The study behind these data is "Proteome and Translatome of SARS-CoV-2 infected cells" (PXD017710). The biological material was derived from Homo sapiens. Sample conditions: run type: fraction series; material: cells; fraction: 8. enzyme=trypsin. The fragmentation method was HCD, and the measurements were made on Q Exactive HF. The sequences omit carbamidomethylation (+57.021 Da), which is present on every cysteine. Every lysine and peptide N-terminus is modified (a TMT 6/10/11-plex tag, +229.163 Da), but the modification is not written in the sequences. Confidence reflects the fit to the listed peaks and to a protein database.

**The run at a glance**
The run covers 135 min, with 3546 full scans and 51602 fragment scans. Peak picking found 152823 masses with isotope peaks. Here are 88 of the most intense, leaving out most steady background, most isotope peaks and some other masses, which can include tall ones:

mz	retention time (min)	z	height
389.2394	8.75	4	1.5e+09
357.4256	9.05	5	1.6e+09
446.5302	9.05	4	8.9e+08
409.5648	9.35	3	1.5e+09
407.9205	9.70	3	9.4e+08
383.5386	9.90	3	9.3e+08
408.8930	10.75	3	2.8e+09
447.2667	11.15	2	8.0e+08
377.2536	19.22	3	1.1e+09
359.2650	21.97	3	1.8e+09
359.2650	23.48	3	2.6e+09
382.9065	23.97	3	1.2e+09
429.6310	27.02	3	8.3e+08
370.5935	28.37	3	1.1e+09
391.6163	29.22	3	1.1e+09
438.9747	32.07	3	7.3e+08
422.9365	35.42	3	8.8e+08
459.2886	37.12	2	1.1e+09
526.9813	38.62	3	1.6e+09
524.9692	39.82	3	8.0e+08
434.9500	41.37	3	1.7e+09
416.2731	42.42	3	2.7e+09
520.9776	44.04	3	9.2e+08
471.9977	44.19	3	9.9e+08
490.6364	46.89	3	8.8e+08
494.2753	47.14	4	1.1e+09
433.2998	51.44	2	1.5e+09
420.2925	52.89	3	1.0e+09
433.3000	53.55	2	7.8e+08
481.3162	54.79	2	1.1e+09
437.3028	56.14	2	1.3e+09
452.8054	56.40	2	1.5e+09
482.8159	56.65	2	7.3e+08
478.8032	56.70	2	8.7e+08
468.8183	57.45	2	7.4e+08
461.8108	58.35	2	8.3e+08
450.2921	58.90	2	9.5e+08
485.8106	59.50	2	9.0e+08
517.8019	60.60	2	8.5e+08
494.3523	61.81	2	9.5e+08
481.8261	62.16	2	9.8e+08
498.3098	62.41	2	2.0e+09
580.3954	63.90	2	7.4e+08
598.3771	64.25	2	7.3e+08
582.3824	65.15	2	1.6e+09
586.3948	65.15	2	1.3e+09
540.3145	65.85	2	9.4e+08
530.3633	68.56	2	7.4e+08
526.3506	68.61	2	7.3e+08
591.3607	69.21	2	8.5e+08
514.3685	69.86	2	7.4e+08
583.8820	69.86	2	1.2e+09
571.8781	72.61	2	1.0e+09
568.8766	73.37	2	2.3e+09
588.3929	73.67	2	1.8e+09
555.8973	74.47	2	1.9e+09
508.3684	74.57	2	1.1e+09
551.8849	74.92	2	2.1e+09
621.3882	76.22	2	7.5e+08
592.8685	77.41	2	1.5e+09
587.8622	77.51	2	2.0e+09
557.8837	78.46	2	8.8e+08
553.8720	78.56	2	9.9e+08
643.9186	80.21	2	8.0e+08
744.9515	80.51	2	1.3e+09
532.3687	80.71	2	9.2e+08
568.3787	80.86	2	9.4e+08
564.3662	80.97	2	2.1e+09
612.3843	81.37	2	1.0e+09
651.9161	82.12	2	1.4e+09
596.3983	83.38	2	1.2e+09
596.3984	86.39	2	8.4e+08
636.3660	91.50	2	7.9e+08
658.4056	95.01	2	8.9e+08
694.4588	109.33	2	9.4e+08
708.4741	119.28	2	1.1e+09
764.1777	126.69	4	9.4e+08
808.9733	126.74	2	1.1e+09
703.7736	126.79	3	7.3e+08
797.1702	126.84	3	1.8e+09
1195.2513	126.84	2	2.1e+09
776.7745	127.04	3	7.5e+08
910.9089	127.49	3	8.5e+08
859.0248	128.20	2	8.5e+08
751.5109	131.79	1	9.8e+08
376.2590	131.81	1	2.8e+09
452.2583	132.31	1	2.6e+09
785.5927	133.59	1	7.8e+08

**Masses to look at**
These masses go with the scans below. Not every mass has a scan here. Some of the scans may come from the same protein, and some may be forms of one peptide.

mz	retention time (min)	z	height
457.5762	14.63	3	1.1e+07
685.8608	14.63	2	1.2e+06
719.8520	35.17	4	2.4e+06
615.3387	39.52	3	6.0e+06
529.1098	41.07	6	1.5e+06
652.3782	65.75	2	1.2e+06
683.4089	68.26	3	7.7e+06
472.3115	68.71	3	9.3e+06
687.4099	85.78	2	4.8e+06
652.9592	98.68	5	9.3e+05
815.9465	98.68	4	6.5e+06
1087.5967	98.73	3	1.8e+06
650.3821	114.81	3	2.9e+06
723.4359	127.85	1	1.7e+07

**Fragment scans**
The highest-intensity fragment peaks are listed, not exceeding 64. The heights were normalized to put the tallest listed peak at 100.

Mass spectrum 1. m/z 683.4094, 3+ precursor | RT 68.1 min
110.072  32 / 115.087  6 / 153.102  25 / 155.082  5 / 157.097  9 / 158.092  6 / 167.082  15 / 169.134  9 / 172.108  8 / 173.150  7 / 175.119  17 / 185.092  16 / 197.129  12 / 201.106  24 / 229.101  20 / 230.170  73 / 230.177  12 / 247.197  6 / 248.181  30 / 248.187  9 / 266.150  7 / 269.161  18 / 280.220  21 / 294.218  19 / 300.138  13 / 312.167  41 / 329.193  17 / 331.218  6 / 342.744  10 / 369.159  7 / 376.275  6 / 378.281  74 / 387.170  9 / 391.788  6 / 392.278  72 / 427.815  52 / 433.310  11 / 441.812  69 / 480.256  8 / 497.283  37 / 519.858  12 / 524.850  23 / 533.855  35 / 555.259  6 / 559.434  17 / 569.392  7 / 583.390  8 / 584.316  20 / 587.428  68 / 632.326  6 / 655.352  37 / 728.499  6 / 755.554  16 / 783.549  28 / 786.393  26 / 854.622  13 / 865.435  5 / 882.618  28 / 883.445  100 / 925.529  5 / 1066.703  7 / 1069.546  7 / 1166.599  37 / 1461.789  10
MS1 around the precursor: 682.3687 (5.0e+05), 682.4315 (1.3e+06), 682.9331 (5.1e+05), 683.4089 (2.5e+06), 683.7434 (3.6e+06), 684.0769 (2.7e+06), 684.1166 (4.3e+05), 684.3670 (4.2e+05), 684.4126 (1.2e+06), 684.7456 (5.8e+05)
Hits:
1) KPVVPSVPMASPAPGR, 99%
What each peak is: y9+ 883.45; intact tag 230.17; b3++ 392.28; b4++ 441.81; b1+ 587.43; y3-NH3+ 312.17; y7+ 655.35; y12+ 1166.60; y5+ 497.28; b6++ 533.86; b4+ 882.62; b3+ 783.55; y8+ 786.39; internal-PM-CO 201.11; b6-H2O++ 524.85; y6+ 584.32; internal-PM 229.10; b1++ 294.22; a1+ 559.43; y1+ 175.12; y3+ 329.19; internal-PS 185.09; a3+ 755.55; internal-PS-H2O 167.08; a4+ 854.62; internal-PMA 300.14; internal-PV 197.13; y15+ 1461.79; b2++ 342.74; internal-PMAS 387.17; internal-PS-CO 157.10; internal-PV-CO 169.13; b7++ 583.39; y5-NH3+ 480.26; y11+ 1069.55; b6+ 1066.70; internal-PAP 266.15; y1-NH3+ 158.09; internal-PMASPA 555.26; internal-PG 155.08; y9-H2O+ 865.44

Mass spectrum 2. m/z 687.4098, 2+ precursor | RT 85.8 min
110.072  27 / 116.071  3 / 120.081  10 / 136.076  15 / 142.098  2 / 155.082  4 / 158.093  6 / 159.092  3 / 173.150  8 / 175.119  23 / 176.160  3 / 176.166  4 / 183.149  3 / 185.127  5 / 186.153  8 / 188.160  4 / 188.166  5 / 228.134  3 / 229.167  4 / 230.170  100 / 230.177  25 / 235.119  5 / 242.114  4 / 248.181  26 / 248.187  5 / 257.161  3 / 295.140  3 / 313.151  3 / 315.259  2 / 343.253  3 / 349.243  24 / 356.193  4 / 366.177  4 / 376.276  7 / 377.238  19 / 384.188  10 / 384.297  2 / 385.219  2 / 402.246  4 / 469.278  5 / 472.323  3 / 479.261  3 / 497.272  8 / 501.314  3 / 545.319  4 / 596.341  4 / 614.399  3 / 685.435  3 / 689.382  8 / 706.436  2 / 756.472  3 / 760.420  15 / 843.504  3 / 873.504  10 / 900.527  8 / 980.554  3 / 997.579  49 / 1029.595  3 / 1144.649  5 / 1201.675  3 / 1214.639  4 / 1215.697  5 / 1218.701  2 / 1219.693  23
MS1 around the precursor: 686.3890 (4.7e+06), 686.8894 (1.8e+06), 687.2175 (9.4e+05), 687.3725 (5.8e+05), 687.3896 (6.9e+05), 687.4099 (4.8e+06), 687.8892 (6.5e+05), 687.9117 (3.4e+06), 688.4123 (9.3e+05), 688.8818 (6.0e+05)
Hits:
1) FPGSAALVGAVR, 99%
What each peak is: intact tag 230.17; y11+ 997.58; a1+ 349.24; y1+ 175.12; b1+ 377.24; b6+ 760.42; b7+ 873.50; internal-PGSAA 384.19; F immonium 120.08; internal-PGSAAL 497.27; y10+ 900.53; b5+ 689.38; y1-NH3+ 158.09; internal-PGS 242.11; y4+ 402.25; internal-PGSA 313.15; y8+ 756.47; y7+ 685.44; y2-NH3+ 257.16; y11-NH3+ 980.55; y5+ 501.31; y9+ 843.50; b9+ 1029.60; internal-VGA 228.13; y6+ 614.40; y4-NH3+ 385.22

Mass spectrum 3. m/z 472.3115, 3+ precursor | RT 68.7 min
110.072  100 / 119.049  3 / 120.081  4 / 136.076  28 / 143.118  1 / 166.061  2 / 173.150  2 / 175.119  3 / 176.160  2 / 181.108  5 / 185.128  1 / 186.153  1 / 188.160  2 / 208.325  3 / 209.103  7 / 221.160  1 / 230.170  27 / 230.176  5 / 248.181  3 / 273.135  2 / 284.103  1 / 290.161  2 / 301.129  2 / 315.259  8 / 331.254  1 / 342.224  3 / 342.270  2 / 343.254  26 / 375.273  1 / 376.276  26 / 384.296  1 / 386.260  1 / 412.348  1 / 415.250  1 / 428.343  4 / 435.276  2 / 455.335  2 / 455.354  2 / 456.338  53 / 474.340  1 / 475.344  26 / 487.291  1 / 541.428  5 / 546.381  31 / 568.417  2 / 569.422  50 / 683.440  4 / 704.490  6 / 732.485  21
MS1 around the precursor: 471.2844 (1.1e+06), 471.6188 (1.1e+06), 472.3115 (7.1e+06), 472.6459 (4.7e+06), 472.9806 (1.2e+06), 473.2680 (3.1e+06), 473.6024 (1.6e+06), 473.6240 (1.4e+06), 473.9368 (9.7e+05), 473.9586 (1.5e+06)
Hits:
1) ILLYHAVK, 99%
What each peak is: H immonium 110.07; b2+ 456.34; b3+ 569.42; y3+ 546.38; Y immonium 136.08; intact tag 230.17; y2+ 475.34; b1+ 343.25; y1+ 376.28; b4+ 732.49; a1+ 315.26; internal-HA 209.10; a4+ 704.49; a3+ 541.43; internal-HA-CO 181.11; y4+ 683.44; a2+ 428.34; y4++ 342.22; internal-YH 301.13; b5++ 435.28; internal-YH-CO 273.14

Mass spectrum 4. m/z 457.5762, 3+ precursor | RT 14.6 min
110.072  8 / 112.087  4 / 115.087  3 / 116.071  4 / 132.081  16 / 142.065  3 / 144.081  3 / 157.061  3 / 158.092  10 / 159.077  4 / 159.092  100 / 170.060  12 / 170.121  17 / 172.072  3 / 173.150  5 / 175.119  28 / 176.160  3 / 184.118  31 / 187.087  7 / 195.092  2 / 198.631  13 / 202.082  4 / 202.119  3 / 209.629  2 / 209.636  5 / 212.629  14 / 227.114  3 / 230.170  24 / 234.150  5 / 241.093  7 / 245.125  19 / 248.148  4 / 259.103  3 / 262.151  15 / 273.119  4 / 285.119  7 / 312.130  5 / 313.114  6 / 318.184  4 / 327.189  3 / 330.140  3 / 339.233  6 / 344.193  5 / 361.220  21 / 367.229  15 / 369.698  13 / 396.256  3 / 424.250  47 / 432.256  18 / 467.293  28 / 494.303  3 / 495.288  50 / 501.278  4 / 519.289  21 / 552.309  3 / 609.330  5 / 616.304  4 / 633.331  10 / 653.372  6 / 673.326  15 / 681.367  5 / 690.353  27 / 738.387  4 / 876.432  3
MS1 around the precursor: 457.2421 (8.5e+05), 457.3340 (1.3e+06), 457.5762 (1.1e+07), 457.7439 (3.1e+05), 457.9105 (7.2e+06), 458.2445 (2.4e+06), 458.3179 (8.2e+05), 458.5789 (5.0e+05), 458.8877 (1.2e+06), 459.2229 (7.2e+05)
Hits:
1) HGAWGNSAVSR, 99%
What each peak is: W immonium 159.09; b3+ 495.29; b2+ 424.25; b1++ 184.12; y1+ 175.12; a3+ 467.29; y7+ 690.35; intact tag 230.17; y5+ 519.29; y3+ 361.22; y2-NH3+ 245.13; y4+ 432.26; y7-NH3+ 673.33; y2+ 262.15; b1+ 367.23; b2++ 212.63; b5++ 369.70; y6+ 633.33; y1-NH3+ 158.09; H immonium 110.07; internal-GNS-H2O 241.09; a4+ 653.37; a1+ 339.23; y3-NH3+ 344.19; b4+ 681.37; internal-NS 202.08; b3++ 248.15; y5-H2O+ 501.28; internal-SA 159.08; b5+ 738.39; R-NH3 immonium 112.09; internal-NSA 273.12; y6-NH3+ 616.30; internal-GN 172.07; y8+ 876.43; internal-GNS 259.10; internal-GNSA 330.14; a2+ 396.26

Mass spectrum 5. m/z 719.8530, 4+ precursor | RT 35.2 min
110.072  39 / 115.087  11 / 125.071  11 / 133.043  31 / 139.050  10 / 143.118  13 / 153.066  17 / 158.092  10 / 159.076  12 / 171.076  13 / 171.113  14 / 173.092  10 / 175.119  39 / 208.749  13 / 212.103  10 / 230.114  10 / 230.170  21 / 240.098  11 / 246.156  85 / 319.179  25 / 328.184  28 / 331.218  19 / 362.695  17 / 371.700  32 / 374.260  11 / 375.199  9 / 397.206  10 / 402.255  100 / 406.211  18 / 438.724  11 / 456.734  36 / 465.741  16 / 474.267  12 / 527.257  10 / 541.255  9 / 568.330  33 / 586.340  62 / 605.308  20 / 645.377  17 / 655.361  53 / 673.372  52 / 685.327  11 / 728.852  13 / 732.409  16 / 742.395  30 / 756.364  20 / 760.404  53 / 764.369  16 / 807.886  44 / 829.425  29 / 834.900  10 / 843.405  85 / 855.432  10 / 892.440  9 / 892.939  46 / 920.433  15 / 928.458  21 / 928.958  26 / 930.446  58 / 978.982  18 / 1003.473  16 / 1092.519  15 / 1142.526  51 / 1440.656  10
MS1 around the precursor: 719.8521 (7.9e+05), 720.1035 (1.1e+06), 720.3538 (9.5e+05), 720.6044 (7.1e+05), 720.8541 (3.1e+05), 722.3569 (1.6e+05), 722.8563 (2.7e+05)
Hits:
1) TAPSSSCTAVASAASRPDSTHMVEAR, 99%
What each peak is: b2+ 402.26; y2+ 246.16; b4+ 586.34; y8+ 930.45; b6+ 760.40; b5-H2O+ 655.36; b5+ 673.37; y10+ 1142.53; y17++ 892.94; y15++ 807.89; y1+ 175.12; H immonium 110.07; b4-H2O+ 568.33; C(cam) immonium 133.04; b6-H2O+ 742.40; y18++ isotope 928.96; y18++ 928.46; intact tag 230.17; y5+ 605.31; b1+ 331.22; y19++ 978.98; a5+ 645.38; y14++ 764.37; a6+ 732.41; b8-H2O+ 1003.47; b7+ 920.43; b9+ 1092.52; internal-AV 171.11; internal-AV-CO 143.12; y13++ 728.85; y4+ 474.27; internal-AS 159.08; a2+ 374.26; y16-NH3++ 834.90; internal-ASA 230.11; internal-TA 173.09; internal-ASA-H2O 212.10; y1-NH3+ 158.09; a7+ 892.44; y3+ 375.20

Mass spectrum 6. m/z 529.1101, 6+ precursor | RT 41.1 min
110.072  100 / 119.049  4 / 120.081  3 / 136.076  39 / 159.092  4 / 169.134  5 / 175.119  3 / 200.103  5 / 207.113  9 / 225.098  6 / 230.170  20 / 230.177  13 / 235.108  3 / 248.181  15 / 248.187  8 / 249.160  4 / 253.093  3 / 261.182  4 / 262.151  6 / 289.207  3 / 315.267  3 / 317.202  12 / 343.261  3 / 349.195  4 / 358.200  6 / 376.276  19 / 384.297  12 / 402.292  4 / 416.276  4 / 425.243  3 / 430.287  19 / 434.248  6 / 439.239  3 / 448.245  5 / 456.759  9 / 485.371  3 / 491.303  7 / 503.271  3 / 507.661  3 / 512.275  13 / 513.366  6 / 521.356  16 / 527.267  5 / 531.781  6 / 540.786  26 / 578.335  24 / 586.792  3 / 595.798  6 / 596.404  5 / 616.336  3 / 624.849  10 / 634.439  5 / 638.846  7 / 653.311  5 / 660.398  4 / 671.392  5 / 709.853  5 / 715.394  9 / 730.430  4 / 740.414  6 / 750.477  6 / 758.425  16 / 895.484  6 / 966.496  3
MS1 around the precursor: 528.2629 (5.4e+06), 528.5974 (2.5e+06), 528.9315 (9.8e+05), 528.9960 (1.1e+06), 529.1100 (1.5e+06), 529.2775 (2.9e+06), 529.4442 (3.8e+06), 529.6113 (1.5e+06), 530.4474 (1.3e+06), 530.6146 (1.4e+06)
Hits:
1) SLPSGSHQGPVIYAQLDHSGGHHSDK, 99%
What each peak is: H immonium 110.07; Y immonium 136.08; b9++ 540.79; y3+ 578.34; intact tag 230.17; y1+ 376.28; b2+ 430.29; b6+ 758.43; b8++ 512.28; b1+ 317.20; y4+ 715.39; internal-YA-CO 207.11; y2+ 491.30; b11++ 638.85; b6-H2O+ 740.41; b9-H2O++ 531.78; y4++ 358.20; internal-SH 225.10; y9++ 595.80; b7+ 895.48; internal-AQ 200.10; y8++ 527.27; y10++ 653.31; y11++ 709.85; b5+ 671.39; b7++ 448.25; y4-H2O++ 349.20; a2+ 402.29; a6+ 730.43; y9-H2O++ 586.79; internal-DH 253.09; b7-H2O++ 439.24; b8-H2O++ 503.27; internal-YA 235.11; a1+ 289.21; y7+ 966.50

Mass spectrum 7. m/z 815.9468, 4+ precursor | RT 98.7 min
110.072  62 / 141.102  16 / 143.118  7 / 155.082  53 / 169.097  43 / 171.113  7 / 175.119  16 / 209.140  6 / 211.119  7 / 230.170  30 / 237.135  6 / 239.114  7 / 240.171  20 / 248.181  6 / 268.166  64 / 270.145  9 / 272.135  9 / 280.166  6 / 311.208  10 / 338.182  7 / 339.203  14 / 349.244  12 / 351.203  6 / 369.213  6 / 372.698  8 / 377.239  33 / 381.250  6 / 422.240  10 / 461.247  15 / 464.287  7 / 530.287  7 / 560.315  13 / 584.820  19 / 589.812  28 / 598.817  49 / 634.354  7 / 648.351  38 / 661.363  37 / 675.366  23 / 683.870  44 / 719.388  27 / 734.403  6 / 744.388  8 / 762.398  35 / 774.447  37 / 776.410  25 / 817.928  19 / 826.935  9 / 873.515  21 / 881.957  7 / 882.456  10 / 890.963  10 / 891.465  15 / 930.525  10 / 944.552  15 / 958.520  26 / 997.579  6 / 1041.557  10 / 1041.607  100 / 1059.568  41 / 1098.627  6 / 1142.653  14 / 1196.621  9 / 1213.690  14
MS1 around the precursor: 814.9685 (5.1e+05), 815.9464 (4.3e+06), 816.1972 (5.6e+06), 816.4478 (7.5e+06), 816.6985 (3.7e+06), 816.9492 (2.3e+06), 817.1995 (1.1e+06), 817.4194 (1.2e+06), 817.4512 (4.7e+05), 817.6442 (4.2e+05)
Hits:
1) FPSNSPVTHVAANTQPGLATPAVITVTANR, 99%
What each peak is: y10+ 1041.61; internal-PGL 268.17; H immonium 110.07; internal-PG 155.08; b9++ 598.82; b11++ 683.87; internal-PA 169.10; b8+ 1059.57; b10++ 648.35; y7+ 774.45; y6+ 661.36; b5+ 762.40; b1+ 377.24; intact tag 230.17; b9-H2O++ 589.81; b12++ 719.39; b7+ 958.52; b13++ 776.41; b4+ 675.37; y8+ 873.52; b14-H2O++ 817.93; y1+ 175.12; internal-PA-CO 141.10; y9+ 944.55; y4+ 461.25; b15++ isotope 891.47; y12+ 1213.69; internal-PGLA 339.20; y11+ 1142.65; y5+ 560.32; a1+ 349.24; a7+ 930.53; b8-H2O+ 1041.56; b15-NH3++ 882.46; b15++ 890.96; internal-ATP 270.15; y2-NH3+ 272.14; b9+ 1196.62; b14++ 826.94; b5-H2O+ 744.39; internal-VA 171.11; internal-VTH 338.18; b15-H2O++ 881.96; internal-TH 239.11; internal-TH-CO 211.12; internal-VA-CO 143.12; a5+ 734.40; internal-TPAV 369.21; internal-HV 237.14; internal-HV-CO 209.14; internal-PAVI 381.25

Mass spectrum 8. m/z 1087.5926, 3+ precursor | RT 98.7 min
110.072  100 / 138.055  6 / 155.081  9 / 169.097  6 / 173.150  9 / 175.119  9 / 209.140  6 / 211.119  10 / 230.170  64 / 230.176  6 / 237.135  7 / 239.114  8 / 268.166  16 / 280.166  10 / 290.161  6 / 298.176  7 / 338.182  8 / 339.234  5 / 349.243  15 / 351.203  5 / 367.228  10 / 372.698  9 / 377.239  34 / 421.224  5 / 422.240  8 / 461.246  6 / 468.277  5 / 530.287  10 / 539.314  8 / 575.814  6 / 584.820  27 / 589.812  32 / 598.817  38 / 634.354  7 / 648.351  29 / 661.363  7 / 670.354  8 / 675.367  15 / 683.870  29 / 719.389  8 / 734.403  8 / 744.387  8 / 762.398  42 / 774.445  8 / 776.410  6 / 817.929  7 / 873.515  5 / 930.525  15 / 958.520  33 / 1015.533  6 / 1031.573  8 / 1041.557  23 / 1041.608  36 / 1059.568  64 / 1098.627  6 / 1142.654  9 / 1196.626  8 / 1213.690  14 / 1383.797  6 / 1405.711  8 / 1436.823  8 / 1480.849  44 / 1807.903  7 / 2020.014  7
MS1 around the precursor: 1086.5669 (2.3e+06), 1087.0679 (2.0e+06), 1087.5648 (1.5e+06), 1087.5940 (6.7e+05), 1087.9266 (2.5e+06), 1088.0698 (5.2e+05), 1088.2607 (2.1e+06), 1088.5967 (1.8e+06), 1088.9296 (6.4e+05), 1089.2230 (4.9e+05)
Same neutral mass as scan 7, at another charge and at about the same time. Shared peaks include that scan's y1+, y4+, y6+, y7+, y8+, y10+, y11+ and y12+.
Hits:
1) FPSNSPVTHVAANTQPGLATPAVITVTANR, 99%
What each peak is: H immonium 110.07; intact tag 230.17; b8+ 1059.57; y15+ 1480.85; b5+ 762.40; b9++ 598.82; y10+ 1041.61; b1+ 377.24; b7+ 958.52; b9-H2O++ 589.81; b10++ 648.35; b11++ 683.87; b8-H2O+ 1041.56; internal-PGL 268.17; a7+ 930.53; a1+ 349.24; b4+ 675.37; y12+ 1213.69; internal-PVT-H2O 280.17; internal-TH-CO 211.12; internal-PG 155.08; y11+ 1142.65; y1+ 175.12; b9+ 1196.63; b5-H2O+ 744.39; y7+ 774.45; a5+ 734.40; internal-TH 239.11; a8+ 1031.57; b12++ 719.39; internal-VTH 338.18; internal-PVT 298.18; internal-HV 237.14; b14-H2O++ 817.93; y6+ 661.36; y4+ 461.25; internal-PA 169.10; b18-H2O++ 1015.53; b13++ 776.41; y14+ 1383.80; internal-HV-CO 209.14; y8+ 873.52

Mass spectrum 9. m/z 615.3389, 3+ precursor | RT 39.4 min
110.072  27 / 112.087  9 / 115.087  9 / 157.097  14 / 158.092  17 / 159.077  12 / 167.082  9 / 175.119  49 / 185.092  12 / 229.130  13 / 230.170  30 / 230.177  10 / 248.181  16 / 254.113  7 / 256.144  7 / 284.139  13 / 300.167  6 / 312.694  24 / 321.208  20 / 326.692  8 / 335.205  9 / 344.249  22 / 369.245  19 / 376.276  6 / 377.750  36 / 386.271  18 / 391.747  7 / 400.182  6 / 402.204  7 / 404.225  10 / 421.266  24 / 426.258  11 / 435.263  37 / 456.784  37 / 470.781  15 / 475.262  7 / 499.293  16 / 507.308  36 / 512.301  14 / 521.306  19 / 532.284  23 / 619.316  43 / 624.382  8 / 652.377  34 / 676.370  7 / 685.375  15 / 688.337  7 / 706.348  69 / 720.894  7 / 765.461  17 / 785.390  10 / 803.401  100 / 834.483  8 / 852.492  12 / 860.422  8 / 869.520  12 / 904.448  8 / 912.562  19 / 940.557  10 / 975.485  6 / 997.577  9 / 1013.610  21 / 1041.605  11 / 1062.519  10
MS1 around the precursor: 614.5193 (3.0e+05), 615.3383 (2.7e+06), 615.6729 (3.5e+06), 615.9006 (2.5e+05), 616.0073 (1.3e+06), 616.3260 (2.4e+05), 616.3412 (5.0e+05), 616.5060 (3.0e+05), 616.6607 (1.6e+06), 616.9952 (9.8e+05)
Hits:
1) RPWLSATPSSGASAAR, 99%
What each peak is: y9+ 803.40; y8+ 706.35; y1+ 175.12; y7+ 619.32; b5++ 435.26; b3-NH3+ 652.38; intact tag 230.17; y6+ 532.28; a7+ 1013.61; a6+ 912.56; b7++ 521.31; b1+ 386.27; b4-NH3+ 765.46; y1-NH3+ 158.09; b11++ 685.38; b6++ 470.78; internal-PS-CO 157.10; b7-H2O++ 512.30; y2-NH3+ 229.13; internal-PW 284.14; internal-PS 185.09; internal-SA 159.08; b5+ 869.52; b5-NH3+ 852.49; b7+ 1041.61; b5-H2O++ 426.26; y4+ 404.23; b6+ 940.56; y12+ 1062.52; y9-H2O+ 785.39; R-NH3 immonium 112.09; b3++ 335.21; internal-PS-H2O 167.08; b3-NH3++ 326.69; y10+ 904.45; b4++ 391.75; b12++ 720.89; y8-H2O+ 688.34; y5+ 475.26; internal-PW-CO 256.14; b11-H2O++ 676.37; y9++ 402.20; y3-NH3+ 300.17; y11+ 975.49; internal-PSSGA 400.18

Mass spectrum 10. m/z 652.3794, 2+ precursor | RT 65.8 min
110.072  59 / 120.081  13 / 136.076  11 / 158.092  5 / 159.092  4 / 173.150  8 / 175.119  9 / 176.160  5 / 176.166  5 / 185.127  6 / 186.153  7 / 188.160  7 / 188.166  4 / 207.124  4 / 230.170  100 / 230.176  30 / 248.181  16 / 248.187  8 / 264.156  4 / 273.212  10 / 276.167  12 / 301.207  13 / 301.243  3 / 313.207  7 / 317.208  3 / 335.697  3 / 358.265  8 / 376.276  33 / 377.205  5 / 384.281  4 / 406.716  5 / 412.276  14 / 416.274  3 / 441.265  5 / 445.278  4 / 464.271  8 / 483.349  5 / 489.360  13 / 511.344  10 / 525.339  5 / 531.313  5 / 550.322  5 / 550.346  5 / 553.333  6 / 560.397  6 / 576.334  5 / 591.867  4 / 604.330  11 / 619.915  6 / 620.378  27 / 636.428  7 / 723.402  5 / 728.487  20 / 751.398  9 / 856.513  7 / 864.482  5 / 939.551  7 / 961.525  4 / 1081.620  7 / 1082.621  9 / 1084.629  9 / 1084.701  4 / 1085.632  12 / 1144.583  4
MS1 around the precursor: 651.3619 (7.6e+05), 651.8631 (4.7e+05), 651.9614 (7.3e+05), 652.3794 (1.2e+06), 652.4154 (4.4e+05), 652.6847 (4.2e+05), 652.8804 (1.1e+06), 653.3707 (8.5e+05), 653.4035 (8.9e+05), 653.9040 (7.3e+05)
Hits:
1) AM[+15.9949]GYFLK, 98%
What each peak is: intact tag 230.17; y1+ 376.28; p-CH4SO++ 620.38; b1+ 301.21; y2+ 489.36; F immonium 120.08; b4-CH4SO+ 604.33; Y immonium 136.08; a1+ 273.21; b5-CH4SO+ 751.40; y1-H2O+ 358.27; y6-CH4SO+ 939.55; y5+ 856.51; y3+ 636.43; b6-CH4SO+ 864.48; b3-CH4SO+ 441.27

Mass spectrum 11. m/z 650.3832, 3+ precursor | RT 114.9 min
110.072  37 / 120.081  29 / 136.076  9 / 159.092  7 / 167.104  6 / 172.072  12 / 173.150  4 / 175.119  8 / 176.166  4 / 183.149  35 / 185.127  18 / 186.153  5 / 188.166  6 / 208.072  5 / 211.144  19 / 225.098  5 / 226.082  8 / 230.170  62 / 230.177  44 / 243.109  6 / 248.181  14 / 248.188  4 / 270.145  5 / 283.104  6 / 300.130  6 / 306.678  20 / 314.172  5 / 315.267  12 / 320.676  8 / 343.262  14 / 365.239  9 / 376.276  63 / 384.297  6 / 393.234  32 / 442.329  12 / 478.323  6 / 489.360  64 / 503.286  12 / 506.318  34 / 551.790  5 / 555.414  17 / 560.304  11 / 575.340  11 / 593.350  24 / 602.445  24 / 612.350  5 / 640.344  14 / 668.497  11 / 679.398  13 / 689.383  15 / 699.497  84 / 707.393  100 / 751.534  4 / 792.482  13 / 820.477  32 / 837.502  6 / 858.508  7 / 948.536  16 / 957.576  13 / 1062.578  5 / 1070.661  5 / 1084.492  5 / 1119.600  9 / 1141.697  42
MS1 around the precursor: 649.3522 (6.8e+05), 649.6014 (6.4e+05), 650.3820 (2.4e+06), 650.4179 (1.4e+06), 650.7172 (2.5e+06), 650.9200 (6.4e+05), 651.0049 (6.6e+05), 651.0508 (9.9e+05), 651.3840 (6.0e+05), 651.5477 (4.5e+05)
Hits:
1) YLSNLQNGMPLLK, 99%
What each peak is: b4+ 707.39; y4+ 699.50; y2+ 489.36; y1+ 376.28; intact tag 230.17; internal-PL-CO 183.15; b2+ 506.32; b1+ 393.23; b5+ 820.48; b3+ 593.35; y3+ 602.45; internal-PL 211.14; b6+ 948.54; b4-H2O+ 689.38; a4+ 679.40; a5+ 792.48; internal-NG 172.07; b3-H2O+ 575.34; a1+ 365.24; b8+ 1119.60; Y immonium 136.08; internal-QN 243.11; internal-QNG 300.13; a2+ 478.32; b7+ 1062.58

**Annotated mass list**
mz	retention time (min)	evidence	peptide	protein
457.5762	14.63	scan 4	HGAWGNSAVSR	LRBA
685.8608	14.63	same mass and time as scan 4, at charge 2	HGAWGNSAVSR	LRBA
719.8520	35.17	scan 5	TAPSSSCTAVASAASRPDSTHMVEAR	DIDO1
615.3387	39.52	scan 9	RPWLSATPSSGASAAR	DIDO1
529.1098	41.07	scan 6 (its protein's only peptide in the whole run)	SLPSGSHQGPVIYAQLDHSGGHHSDK	MPZL1 (rests on one peptide)
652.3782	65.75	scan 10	AM[+15.9949]GYFLK	LRBA
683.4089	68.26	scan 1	KPVVPSVPMASPAPGR	DIDO1
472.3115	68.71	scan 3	ILLYHAVK	LRBA
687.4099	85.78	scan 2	FPGSAALVGAVR	DIDO1
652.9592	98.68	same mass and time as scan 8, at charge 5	FPSNSPVTHVAANTQPGLATPAVITVTANR	LRBA
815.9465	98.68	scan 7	FPSNSPVTHVAANTQPGLATPAVITVTANR	LRBA
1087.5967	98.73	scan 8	FPSNSPVTHVAANTQPGLATPAVITVTANR	LRBA
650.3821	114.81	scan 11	YLSNLQNGMPLLK	LRBA
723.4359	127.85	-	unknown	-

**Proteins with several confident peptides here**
- Scans 1, 2, 5 and 9: 4 peptides of Death-inducer obliterator 1 (DIDO1, Q9BTC0). These scans cover residues 597-612, 628-655 and 970-995 of its 2240 residues.
- Scans 3, 4, 7, 8, 10 and 11: 5 peptides of Lipopolysaccharide-responsive and beige-like anchor protein (LRBA, P50851). These scans cover residues 554-566, 742-748, 896-903, 1965-1975 and 2514-2543 of its 2863 residues.